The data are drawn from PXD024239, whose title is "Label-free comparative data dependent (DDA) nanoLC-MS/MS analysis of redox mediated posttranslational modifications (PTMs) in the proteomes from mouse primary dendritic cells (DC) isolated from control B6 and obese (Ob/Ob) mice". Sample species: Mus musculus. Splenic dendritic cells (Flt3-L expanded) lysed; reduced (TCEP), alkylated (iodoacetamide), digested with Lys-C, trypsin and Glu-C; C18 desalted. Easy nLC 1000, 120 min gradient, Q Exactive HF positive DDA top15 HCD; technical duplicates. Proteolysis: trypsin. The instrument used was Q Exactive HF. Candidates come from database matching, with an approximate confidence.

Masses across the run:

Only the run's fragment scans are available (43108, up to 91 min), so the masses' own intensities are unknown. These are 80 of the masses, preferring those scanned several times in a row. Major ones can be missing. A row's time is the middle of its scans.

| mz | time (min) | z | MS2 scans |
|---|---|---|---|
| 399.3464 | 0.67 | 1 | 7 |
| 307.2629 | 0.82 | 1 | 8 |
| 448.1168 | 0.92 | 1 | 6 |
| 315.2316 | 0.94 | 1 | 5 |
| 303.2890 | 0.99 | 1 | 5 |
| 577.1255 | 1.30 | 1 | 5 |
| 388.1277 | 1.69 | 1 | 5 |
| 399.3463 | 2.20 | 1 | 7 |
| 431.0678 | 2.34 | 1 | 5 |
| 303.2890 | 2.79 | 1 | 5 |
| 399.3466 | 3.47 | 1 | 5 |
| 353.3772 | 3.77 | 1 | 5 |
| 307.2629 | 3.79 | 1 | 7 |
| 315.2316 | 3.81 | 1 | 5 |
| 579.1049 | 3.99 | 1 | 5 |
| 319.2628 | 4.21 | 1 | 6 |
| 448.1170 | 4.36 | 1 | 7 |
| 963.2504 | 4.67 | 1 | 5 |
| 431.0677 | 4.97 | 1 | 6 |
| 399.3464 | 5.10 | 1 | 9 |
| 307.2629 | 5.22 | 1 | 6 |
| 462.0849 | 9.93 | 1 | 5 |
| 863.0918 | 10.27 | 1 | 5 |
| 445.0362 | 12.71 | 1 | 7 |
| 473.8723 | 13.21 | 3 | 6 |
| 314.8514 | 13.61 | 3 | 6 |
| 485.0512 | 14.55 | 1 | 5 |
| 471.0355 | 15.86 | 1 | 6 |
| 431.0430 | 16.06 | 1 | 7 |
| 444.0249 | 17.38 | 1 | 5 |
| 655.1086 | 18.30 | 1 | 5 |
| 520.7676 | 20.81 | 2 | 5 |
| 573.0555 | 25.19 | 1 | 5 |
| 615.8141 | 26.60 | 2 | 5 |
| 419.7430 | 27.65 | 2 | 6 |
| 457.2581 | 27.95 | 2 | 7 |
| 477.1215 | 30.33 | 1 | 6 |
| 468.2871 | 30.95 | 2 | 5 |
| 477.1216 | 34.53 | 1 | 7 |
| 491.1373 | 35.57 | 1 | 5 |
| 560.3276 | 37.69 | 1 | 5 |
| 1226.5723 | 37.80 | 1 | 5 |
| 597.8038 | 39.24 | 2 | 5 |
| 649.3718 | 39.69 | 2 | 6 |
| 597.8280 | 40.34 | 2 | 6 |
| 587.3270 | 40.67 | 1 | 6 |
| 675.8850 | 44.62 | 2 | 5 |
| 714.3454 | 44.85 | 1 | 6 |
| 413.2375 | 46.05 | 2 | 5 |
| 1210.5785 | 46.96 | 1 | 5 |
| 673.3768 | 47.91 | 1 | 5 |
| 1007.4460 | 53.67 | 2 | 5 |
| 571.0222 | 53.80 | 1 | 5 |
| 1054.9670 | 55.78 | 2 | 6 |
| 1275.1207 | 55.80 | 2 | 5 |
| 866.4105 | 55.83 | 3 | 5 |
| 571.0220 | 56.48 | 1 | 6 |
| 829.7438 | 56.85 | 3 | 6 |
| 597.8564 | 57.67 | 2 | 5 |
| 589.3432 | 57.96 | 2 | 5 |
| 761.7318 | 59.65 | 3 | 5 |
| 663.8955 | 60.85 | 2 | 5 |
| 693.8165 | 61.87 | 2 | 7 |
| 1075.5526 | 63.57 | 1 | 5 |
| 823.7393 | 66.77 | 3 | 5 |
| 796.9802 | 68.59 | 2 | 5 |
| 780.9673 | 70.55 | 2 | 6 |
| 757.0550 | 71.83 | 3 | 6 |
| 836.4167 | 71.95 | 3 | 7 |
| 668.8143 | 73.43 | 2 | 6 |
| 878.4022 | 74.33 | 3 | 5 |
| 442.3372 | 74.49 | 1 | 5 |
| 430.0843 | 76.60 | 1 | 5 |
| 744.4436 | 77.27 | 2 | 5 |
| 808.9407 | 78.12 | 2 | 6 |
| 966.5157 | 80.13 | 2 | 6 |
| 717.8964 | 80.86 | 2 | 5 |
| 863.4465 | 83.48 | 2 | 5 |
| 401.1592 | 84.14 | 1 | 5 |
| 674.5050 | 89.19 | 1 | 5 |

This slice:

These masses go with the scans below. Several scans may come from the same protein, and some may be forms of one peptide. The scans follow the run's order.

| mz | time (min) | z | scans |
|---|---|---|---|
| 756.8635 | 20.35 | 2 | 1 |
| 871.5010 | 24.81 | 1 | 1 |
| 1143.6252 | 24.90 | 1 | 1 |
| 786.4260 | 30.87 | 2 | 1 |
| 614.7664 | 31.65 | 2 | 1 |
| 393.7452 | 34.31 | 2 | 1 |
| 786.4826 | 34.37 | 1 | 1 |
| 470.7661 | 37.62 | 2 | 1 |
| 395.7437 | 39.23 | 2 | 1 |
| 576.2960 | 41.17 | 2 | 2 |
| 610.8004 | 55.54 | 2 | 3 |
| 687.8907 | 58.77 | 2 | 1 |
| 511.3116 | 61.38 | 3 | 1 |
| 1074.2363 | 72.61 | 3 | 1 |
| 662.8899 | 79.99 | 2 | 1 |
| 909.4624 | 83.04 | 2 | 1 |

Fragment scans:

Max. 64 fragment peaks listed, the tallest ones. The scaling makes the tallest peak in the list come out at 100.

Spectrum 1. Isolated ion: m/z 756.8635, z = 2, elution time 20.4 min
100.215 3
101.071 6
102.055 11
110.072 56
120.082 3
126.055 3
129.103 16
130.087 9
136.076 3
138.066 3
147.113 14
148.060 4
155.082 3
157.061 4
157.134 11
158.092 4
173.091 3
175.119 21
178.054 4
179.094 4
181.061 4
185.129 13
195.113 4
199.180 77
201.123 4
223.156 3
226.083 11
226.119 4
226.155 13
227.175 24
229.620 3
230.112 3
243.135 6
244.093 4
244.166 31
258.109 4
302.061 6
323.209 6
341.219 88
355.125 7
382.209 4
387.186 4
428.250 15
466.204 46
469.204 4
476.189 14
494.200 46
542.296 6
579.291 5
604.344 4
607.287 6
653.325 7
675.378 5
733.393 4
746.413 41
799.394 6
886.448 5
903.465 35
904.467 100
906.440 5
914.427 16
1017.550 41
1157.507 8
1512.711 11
Matched peaks:
  101.07 Q immonium
  102.06 E immonium
  129.10 y1-H2O
  130.09 y1-NH3
  147.11 y1
  199.18 a2
  226.16 y2-H2O
  227.18 b2
  244.17 y2
  323.21 y3-H2O
  341.22 y3
  428.25 y4
  542.30 y5
  653.33 y6-NH3
  799.39 y7
  914.43 y8
  1157.51 y10
  1512.71 p
Hits:
* LLENEDEQNSPPK | very high
From: Sister chromatid cohesion protein PDS5 homolog B (Pds5b, Q4VA53)

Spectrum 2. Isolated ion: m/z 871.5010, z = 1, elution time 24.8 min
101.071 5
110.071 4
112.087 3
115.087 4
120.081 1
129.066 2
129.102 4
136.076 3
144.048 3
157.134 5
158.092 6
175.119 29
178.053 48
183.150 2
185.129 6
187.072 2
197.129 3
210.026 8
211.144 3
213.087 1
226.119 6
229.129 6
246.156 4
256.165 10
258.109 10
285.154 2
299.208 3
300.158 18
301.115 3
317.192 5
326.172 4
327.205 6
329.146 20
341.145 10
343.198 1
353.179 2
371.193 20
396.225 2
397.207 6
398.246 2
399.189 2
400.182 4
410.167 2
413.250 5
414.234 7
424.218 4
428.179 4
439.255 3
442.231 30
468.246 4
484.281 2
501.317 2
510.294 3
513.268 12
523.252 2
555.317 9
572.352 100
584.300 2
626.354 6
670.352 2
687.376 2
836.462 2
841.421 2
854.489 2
Matched peaks:
  112.09 R-NH3 immonium
  157.13 a2
  175.12 y1
  185.13 b2
  187.07 int. DA
  246.16 y2
  256.17 int. AAL
  258.11 int. DAA
  300.16 b3
  317.19 y3
  327.21 int. AALA
  343.20 a4
  353.18 b4-H2O
  371.19 b4
  413.25 y4-NH3
  414.23 a5
  424.22 b5-H2O
  442.23 b5
  501.32 y5
  555.32 b6
  572.35 y6
  626.35 b7
  670.35 y7-NH3
  687.38 y7
Hits:
* AIDAALAAR | very high
From: Delta-1-pyrroline-5-carboxylate dehydrogenase, mitochondrial (Aldh4a1, Q8CHT0)

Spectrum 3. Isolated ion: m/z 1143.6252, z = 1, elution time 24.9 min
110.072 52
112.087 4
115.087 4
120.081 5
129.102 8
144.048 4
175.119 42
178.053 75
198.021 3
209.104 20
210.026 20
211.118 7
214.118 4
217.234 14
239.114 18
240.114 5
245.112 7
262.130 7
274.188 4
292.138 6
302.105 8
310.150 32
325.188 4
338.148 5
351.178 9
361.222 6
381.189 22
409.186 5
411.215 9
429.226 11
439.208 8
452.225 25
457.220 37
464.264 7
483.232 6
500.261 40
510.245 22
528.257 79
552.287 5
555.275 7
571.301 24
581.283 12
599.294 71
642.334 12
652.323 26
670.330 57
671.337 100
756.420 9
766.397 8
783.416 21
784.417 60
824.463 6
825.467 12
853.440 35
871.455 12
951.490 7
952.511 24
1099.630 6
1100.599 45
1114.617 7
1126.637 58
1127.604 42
Matched peaks:
  110.07 H immonium
  112.09 R-NH3 immonium
  120.08 F immonium
  175.12 y1
  214.12 int. AAA
  274.19 y2
  292.14 int. ATH-H2O
  310.15 int. ATH
  351.18 int. HAAA
  361.22 y3
  381.19 int. ATHA
  429.23 a4
  457.22 b4
  500.26 a5
  510.25 b5-H2O
  528.26 b5
  571.30 a6
  581.28 b6-H2O
  599.29 b6
  642.33 a7
  652.32 b7-H2O
  670.33 b7
  783.42 b8
Hits:
* FATHAAALSVR | very high
From: Splicing factor, proline- and glutamine-rich (Sfpq, Q8VIJ6)

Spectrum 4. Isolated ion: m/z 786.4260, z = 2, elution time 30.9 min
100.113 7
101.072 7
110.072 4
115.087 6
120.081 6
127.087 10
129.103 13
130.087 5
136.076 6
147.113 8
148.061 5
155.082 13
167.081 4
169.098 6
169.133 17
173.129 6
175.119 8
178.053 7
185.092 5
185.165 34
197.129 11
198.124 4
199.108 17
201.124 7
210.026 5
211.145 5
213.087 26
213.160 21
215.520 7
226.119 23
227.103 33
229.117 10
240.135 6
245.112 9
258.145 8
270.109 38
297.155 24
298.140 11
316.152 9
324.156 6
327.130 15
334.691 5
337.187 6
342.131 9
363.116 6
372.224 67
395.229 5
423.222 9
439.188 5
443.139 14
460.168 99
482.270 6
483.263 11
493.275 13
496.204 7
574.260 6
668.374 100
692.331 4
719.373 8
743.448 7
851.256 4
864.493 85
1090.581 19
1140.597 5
Matched peaks:
  101.07 Q immonium
  129.10 y1-H2O
  130.09 y1-NH3
  147.11 y1
  185.17 a2
  213.16 b2
  258.15 y2-NH3
  270.11 int. GPD
  297.16 int. PAQ
  324.16 int. PEP
  342.13 int. DPE
  372.22 y3
  423.22 int. PEPV
  482.27 y4-H2O
  493.28 int. PVPAQ
  668.37 y6
  864.49 y8
  1090.58 y10
Hits:
* LVGPDPEPVPAQPQK | high
From: Zinc finger protein 512 (Znf512, Q69Z99)

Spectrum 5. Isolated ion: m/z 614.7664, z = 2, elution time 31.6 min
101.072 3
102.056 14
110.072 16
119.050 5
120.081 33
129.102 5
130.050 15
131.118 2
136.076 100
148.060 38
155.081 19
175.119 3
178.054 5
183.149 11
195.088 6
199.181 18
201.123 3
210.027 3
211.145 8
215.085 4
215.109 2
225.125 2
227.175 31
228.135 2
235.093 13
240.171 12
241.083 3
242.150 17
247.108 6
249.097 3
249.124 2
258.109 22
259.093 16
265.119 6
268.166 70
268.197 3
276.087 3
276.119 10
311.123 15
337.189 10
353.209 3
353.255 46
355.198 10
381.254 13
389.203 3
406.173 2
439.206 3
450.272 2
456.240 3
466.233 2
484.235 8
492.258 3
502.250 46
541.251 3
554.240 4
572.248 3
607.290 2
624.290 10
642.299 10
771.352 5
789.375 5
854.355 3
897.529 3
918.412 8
Matched peaks:
  101.07 Q immonium
  102.06 E immonium
  110.07 H immonium
  120.08 F immonium
  130.05 y1-H2O
  136.08 Y immonium
  148.06 y1
  311.12 y2
  484.24 b4
  541.25 b5
  624.29 b6-H2O
  642.30 b6
  771.35 b7-H2O
  789.38 b7
  918.41 b8
Hits:
* FAQHGTFEYE | very high
From: Splicing factor, proline- and glutamine-rich (Sfpq, Q8VIJ6)

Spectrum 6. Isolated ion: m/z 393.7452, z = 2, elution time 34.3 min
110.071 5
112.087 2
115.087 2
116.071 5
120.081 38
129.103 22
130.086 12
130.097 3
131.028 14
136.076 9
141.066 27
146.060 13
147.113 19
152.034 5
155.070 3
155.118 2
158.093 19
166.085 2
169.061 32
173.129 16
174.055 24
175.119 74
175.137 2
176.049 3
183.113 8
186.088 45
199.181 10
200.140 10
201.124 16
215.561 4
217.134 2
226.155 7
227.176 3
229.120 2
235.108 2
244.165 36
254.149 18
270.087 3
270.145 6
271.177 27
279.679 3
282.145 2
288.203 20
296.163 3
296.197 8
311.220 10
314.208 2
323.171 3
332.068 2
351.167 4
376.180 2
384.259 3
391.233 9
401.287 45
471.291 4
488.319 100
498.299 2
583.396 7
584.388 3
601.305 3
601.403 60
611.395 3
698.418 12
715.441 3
Matched peaks:
  112.09 R-NH3 immonium
  158.09 a2
  169.06 b2-NH3
  173.13 int. LS-CO
  175.12 y1
  183.11 int. LS-H2O
  186.09 b2
  199.18 int. LL-CO
  201.12 int. LS
  227.18 int. LL
  271.18 a3
  282.15 b3-NH3
  288.20 y2
  296.20 int. LSL-H2O
  314.21 int. LSL
  384.26 y3-NH3
  401.29 y3
  471.29 y4-NH3
  488.32 y4
  583.40 y5-H2O
  601.40 y5
  698.42 y6-NH3
  715.44 y6
Hits:
* ANLSLLR | very high
From: Splicing factor, proline- and glutamine-rich (Sfpq, Q8VIJ6)

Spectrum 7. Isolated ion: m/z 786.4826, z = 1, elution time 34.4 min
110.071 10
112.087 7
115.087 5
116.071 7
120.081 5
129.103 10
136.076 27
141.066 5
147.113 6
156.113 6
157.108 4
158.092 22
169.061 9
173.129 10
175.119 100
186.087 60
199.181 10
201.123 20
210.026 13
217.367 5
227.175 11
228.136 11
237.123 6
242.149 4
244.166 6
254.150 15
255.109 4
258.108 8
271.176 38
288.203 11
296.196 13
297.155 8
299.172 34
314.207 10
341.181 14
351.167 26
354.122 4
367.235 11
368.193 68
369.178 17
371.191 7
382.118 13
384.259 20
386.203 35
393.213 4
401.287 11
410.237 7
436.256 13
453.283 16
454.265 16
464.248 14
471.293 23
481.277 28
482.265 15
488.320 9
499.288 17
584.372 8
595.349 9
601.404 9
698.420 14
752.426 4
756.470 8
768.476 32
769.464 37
Same neutral mass as scan 6, in a different charge state and at about the same time. Shared peaks include that scan's b2, y1, y2, y3, y4 and y5.
Matched peaks:
  112.09 R-NH3 immonium
  157.11 y1-H2O
  158.09 a2
  173.13 int. LS-CO
  175.12 y1
  186.09 b2
  199.18 int. LL-CO
  201.12 int. LS
  227.18 int. LL
  228.14 int. NL
  271.18 a3
  288.20 y2
  296.20 int. LSL-H2O
  299.17 b3
  314.21 int. LSL
  368.19 b4-H2O
  369.18 b4-NH3
  386.20 b4
  401.29 y3
  471.29 y4-NH3
  481.28 b5-H2O
  482.27 b5-NH3
  488.32 y4
  499.29 b5
  584.37 y5-NH3
  595.35 b6-NH3
  601.40 y5
  698.42 y6-NH3
  768.48 p-H2O
  769.46 p-NH3
Hits:
* ANLSLLR | very high
From: Splicing factor, proline- and glutamine-rich (Sfpq, Q8VIJ6)

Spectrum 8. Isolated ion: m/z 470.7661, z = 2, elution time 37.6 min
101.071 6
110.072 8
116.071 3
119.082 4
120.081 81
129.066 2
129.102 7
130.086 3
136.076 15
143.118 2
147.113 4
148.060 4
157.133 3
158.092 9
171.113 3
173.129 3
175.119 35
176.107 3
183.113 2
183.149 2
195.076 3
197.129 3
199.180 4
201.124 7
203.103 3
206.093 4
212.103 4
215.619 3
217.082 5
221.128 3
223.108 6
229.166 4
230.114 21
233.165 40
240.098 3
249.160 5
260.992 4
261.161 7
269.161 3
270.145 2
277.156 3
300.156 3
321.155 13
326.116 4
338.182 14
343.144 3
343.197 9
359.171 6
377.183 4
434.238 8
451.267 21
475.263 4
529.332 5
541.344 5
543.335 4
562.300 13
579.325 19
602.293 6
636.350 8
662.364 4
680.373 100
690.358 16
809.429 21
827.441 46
Matched peaks:
  101.07 Q immonium
  120.08 F immonium
  136.08 Y immonium
  158.09 y1-NH3
  175.12 y1
  212.10 int. TQ-H2O
  230.11 int. TQ
  233.17 a2
  249.16 int. LY-CO
  261.16 b2
  277.16 int. LY
  321.16 y2-NH3
  338.18 y2
  343.20 int. TQL
  359.17 int. FTQ-H2O
  377.18 int. FTQ
  434.24 y3-NH3
  451.27 y3
  562.30 y4-NH3
  579.33 y4
  662.36 y5-H2O
  680.37 y5
  809.43 y6-H2O
  827.44 y6
Hits:
* IFTQLYR | very high
From: Sister chromatid cohesion protein PDS5 homolog B (Pds5b, Q4VA53)

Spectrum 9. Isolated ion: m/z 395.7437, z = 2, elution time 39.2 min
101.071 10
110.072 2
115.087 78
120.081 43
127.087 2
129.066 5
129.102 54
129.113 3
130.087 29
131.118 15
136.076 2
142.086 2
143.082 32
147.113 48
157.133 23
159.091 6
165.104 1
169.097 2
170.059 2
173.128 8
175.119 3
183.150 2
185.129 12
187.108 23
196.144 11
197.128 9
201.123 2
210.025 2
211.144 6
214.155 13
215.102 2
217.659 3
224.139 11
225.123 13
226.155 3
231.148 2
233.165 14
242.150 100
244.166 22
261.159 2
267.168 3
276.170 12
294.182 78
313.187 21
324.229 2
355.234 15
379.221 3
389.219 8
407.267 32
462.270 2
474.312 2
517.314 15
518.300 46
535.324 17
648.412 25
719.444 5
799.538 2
Matched peaks:
  101.07 Q immonium
  115.09 a2
  120.08 F immonium
  129.10 y1-H2O
  130.09 y1-NH3
  143.08 b2
  147.11 y1
  157.13 int. AL-CO
  185.13 int. AL
  214.16 int. LQ-CO
  233.17 int. IF-CO
  242.15 int. LQ
  261.16 int. IF
  276.17 y2-H2O
  294.18 y2
  313.19 int. ALQ
  355.23 int. LQI
  389.22 int. QIF
  407.27 y3
  517.31 y4-H2O
  518.30 y4-NH3
  535.32 y4
  648.41 y5
  719.44 y6
Hits:
* AALQIFK | very high
From: Sister chromatid cohesion protein PDS5 homolog B (Pds5b, Q4VA53)

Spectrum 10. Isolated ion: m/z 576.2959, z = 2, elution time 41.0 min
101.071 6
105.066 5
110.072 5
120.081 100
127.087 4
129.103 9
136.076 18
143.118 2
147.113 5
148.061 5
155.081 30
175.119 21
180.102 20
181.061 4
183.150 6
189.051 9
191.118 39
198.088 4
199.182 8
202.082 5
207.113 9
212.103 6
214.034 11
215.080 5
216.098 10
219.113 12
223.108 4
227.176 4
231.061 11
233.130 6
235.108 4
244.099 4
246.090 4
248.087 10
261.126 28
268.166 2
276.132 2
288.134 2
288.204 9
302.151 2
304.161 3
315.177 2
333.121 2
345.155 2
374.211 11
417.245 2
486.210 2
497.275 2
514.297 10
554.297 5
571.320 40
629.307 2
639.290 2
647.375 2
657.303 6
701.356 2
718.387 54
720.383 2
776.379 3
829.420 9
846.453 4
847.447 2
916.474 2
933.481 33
Matched peaks:
  101.07 Q immonium
  120.08 F immonium
  127.09 int. GP-CO
  155.08 int. GP
  175.12 y1
  191.12 a2
  198.09 int. SQ-H2O
  207.11 int. FS-CO
  216.10 int. SQ
  219.11 b2
  235.11 int. FS
  268.17 int. GPI
  276.13 int. QF
  288.13 b3-H2O
  302.15 int. FGP
  304.16 y2
  417.25 y3
  497.28 y4-NH3
  514.30 y4
  554.30 y5-NH3
  571.32 y5
  701.36 y6-NH3
  718.39 y6
  829.42 y7-NH3
  846.45 y7
  933.48 y8
Hits:
* AFSQFGPIER | very high
From: Splicing factor, proline- and glutamine-rich (Sfpq, Q8VIJ6)

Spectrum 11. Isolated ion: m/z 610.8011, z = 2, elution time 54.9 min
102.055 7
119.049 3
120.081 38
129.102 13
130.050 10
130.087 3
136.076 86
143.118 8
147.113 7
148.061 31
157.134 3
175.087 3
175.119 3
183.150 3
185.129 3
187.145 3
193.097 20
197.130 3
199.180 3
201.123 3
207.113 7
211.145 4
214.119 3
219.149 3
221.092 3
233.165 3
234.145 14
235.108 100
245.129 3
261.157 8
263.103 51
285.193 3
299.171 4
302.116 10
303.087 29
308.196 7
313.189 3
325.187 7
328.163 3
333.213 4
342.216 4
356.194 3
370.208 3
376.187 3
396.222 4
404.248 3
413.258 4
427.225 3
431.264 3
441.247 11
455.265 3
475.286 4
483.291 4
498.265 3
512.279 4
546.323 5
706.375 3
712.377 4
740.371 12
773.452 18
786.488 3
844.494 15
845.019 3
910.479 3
Matched peaks:
  102.06 E immonium
  120.08 F immonium
  130.05 y1-H2O
  136.08 Y immonium
  148.06 y1
  245.13 b2
  308.20 int. PPL
  325.19 int. PLGG
  455.27 b4
  712.38 a9
  740.37 b9
  910.48 b11
Hits:
* FPPLGGGGGIGYE | moderate
From: Splicing factor, proline- and glutamine-rich (Sfpq, Q8VIJ6), if the peptide is right

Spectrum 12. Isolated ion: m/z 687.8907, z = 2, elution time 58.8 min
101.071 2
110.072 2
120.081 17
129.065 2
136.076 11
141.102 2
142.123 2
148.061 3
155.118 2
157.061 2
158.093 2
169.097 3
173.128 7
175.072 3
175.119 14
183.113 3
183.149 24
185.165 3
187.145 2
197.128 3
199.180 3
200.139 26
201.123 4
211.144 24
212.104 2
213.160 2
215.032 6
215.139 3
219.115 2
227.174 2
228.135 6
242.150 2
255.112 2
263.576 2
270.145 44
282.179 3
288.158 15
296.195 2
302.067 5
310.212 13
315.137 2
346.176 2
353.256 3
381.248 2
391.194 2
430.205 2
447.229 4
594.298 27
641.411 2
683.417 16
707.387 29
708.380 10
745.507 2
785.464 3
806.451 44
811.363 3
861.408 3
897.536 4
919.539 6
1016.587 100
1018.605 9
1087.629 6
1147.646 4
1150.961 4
Matched peaks:
  120.08 F immonium
  141.10 int. AP-CO
  157.06 b2-H2O
  158.09 y1-NH3
  169.10 int. AP
  173.13 int. SI-CO
  175.07 b2
  175.12 y1
  183.11 int. SI-H2O
  183.15 int. PI-CO
  185.17 int. IV-CO
  201.12 int. SI
  211.14 int. PI
  213.16 int. IV
  219.12 int. FA
  270.15 b3-H2O
  282.18 int. IAP
  288.16 b3
  310.21 int. PIV
  381.25 int. APIV
  430.21 y4-NH3
  447.23 y4
  594.30 y5
  707.39 y6
  806.45 y7
  919.54 y8
  1016.59 y9
  1087.63 y10
Hits:
* SSIAPIVIFASNR | very high
From: RuvB-like 1 (Ruvbl1, P60122)

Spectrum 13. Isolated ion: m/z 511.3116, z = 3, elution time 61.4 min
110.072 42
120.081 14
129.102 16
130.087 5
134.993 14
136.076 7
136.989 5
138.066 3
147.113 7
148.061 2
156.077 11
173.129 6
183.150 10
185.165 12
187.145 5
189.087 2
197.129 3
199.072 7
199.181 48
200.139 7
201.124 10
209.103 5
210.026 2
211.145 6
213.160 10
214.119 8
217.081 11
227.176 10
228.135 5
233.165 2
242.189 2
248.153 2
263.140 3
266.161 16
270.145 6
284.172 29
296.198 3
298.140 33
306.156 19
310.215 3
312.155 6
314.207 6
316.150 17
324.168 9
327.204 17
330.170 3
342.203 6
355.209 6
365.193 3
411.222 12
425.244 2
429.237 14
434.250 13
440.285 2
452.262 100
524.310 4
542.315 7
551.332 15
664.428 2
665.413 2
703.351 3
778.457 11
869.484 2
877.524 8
Matched peaks:
  110.07 H immonium
  129.10 y1-H2O
  130.09 y1-NH3
  147.11 y1
  173.13 int. TV-CO
  185.17 int. VL-CO
  189.09 int. DT-CO
  197.13 int. VP
  199.07 int. DT-H2O
  199.18 a2
  200.14 int. NL-CO
  201.12 int. TV
  209.10 int. AH
  213.16 int. VL
  214.12 int. VN
  217.08 int. DT
  227.18 b2
  228.14 int. NL
  266.16 y2-H2O
  284.17 y2
  298.14 int. DTV-H2O
  306.16 int. PAH
  310.22 int. LVP
  314.21 a3
  316.15 int. DTV
  327.20 int. LVN
  342.20 b3
  355.21 y3
  425.24 b4-H2O
  429.24 int. LDTV
  434.25 y4-H2O
  440.29 int. LVNL
  452.26 y4
  524.31 b5-H2O
  542.32 b5
  551.33 y5
  778.46 y7
  877.52 y8
Hits:
* LLDTVLVNLVPAHK | very high
From: Sister chromatid cohesion protein PDS5 homolog B (Pds5b, Q4VA53)

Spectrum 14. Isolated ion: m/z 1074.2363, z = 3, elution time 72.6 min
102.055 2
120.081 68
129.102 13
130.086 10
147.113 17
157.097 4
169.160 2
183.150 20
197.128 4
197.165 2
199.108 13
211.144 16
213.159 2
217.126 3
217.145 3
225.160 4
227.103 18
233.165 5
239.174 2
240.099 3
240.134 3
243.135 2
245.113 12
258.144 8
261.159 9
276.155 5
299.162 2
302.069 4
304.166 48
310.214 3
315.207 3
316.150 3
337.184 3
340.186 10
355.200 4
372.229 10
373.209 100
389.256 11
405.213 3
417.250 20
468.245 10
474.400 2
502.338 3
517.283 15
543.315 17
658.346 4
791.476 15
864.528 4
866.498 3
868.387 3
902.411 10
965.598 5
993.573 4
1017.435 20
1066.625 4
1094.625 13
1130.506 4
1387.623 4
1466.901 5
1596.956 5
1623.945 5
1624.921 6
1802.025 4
Matched peaks:
  102.06 E immonium
  120.08 F immonium
  129.10 a2
  130.09 y1-NH3
  147.11 y1
  157.10 b2
  183.15 int. PL-CO
  197.13 int. PV
  199.11 int. TP
  211.14 int. PL
  213.16 int. VI
  227.10 int. EP
  233.17 int. FL-CO
  243.14 int. LE
  258.14 y2-H2O
  261.16 int. FL
  276.16 y2
  304.17 b3
  310.21 int. PVI
  340.19 int. EPL
  355.20 y3-H2O
  373.21 y3
  389.26 a4
  417.25 b4
  468.25 int. PLEQ
  543.32 y5
  658.35 y6
  902.41 y8
  1017.44 y9
  1387.62 y12
  1623.95 b15
Hits:
* GVFLLTTTPRPVIVEPLEQLDDEDGLPEK | high
From: Splicing factor, proline- and glutamine-rich (Sfpq, Q8VIJ6)

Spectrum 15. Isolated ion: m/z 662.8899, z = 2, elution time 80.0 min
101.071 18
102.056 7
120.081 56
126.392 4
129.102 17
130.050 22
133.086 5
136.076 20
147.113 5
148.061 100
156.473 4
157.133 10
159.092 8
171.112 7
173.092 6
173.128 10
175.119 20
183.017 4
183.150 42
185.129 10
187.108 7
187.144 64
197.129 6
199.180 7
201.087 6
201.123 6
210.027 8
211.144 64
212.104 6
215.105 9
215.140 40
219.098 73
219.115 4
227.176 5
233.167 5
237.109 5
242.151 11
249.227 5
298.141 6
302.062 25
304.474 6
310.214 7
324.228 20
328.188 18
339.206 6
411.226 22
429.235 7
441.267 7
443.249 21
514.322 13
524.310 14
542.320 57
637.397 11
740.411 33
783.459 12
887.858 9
Matched peaks:
  101.07 Q immonium
  102.06 E immonium
  130.05 y1-H2O
  148.06 y1
  157.13 int. IA-CO
  183.15 int. PL-CO
  185.13 int. IA
  187.11 int. DV-CO
  187.14 a2
  197.13 b2-H2O
  199.18 int. LI-CO
  201.09 y2-H2O
  211.14 int. PL
  215.11 int. DV
  215.14 b2
  219.10 y2
  227.18 int. LI
  242.15 int. LQ
  310.21 b3-H2O
  324.23 int. PLI
  328.19 int. IDV
  339.21 int. LQP
  443.25 b4
  514.32 a5
  524.31 b5-H2O
  542.32 b5
  637.40 b6-H2O
  783.46 b7
Hits:
* TLIDVLQPLIAE | very high
From: Tryptophan--tRNA ligase, cytoplasmic (Wars1, P32921)

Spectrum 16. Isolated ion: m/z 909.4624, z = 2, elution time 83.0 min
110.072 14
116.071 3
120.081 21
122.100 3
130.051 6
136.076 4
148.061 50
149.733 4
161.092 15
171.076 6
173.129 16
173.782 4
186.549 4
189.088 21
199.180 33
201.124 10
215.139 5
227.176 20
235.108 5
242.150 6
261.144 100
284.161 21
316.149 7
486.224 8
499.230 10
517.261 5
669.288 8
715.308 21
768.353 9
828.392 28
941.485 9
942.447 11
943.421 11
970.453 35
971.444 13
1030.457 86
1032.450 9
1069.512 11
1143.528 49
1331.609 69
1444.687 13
Matched peaks:
  110.07 H immonium
  120.08 F immonium
  130.05 y1-H2O
  148.06 y1
  161.09 a2
  171.08 b2-H2O
  173.13 int. SI-CO
  189.09 b2
  199.18 int. LI-CO
  201.12 int. SI
  227.18 int. LI
  261.14 y2
  284.16 b3-H2O
  316.15 int. ISD
  486.22 b5-H2O
  499.23 int. HVFD
  942.45 a9
  970.45 b9
  1069.51 b10
  1331.61 b12
  1444.69 b13
Hits:
* TSISDLSEHVFDLILE | high
From: Sister chromatid cohesion protein PDS5 homolog B (Pds5b, Q4VA53)

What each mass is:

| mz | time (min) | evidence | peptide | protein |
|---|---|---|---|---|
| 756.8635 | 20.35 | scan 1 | LLENEDEQNSPPK | Pds5b |
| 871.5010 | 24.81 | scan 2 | AIDAALAAR | Aldh4a1 |
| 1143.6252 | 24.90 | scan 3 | FATHAAALSVR | Sfpq |
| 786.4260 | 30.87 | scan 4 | LVGPDPEPVPAQPQK | Znf512 |
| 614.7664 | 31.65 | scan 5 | FAQHGTFEYE | Sfpq |
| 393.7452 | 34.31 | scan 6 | ANLSLLR | Sfpq |
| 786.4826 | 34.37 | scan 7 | ANLSLLR | Sfpq |
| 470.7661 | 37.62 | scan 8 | IFTQLYR | Pds5b |
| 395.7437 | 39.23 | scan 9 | AALQIFK | Pds5b |
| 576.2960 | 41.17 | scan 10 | AFSQFGPIER | Sfpq |
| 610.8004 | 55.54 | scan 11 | FPPLGGGGGIGYE (uncertain) | Sfpq, if the peptide is right |
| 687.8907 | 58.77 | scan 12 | SSIAPIVIFASNR | Ruvbl1 |
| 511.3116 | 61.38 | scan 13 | LLDTVLVNLVPAHK | Pds5b |
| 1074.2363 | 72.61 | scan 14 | GVFLLTTTPRPVIVEPLEQLDDEDGLPEK | Sfpq |
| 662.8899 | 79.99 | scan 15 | TLIDVLQPLIAE | Wars1 |
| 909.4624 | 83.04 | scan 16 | TSISDLSEHVFDLILE | Pds5b |

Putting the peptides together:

- Scans 1, 8, 9, 13 and 16: 5 peptides of Sister chromatid cohesion protein PDS5 homolog B (Pds5b, Q4VA53). These scans cover residues 153-159, 195-208, 246-261, 687-693 and 1272-1284 of its 1446 residues.
- Scans 3, 5, 6, 7, 10 and 14: 5 peptides of Splicing factor, proline- and glutamine-rich (Sfpq, Q8VIJ6). These scans cover residues 272-278, 358-368, 382-391, 426-454 and 472-481 of its 699 residues. Scan 11 may belong here too.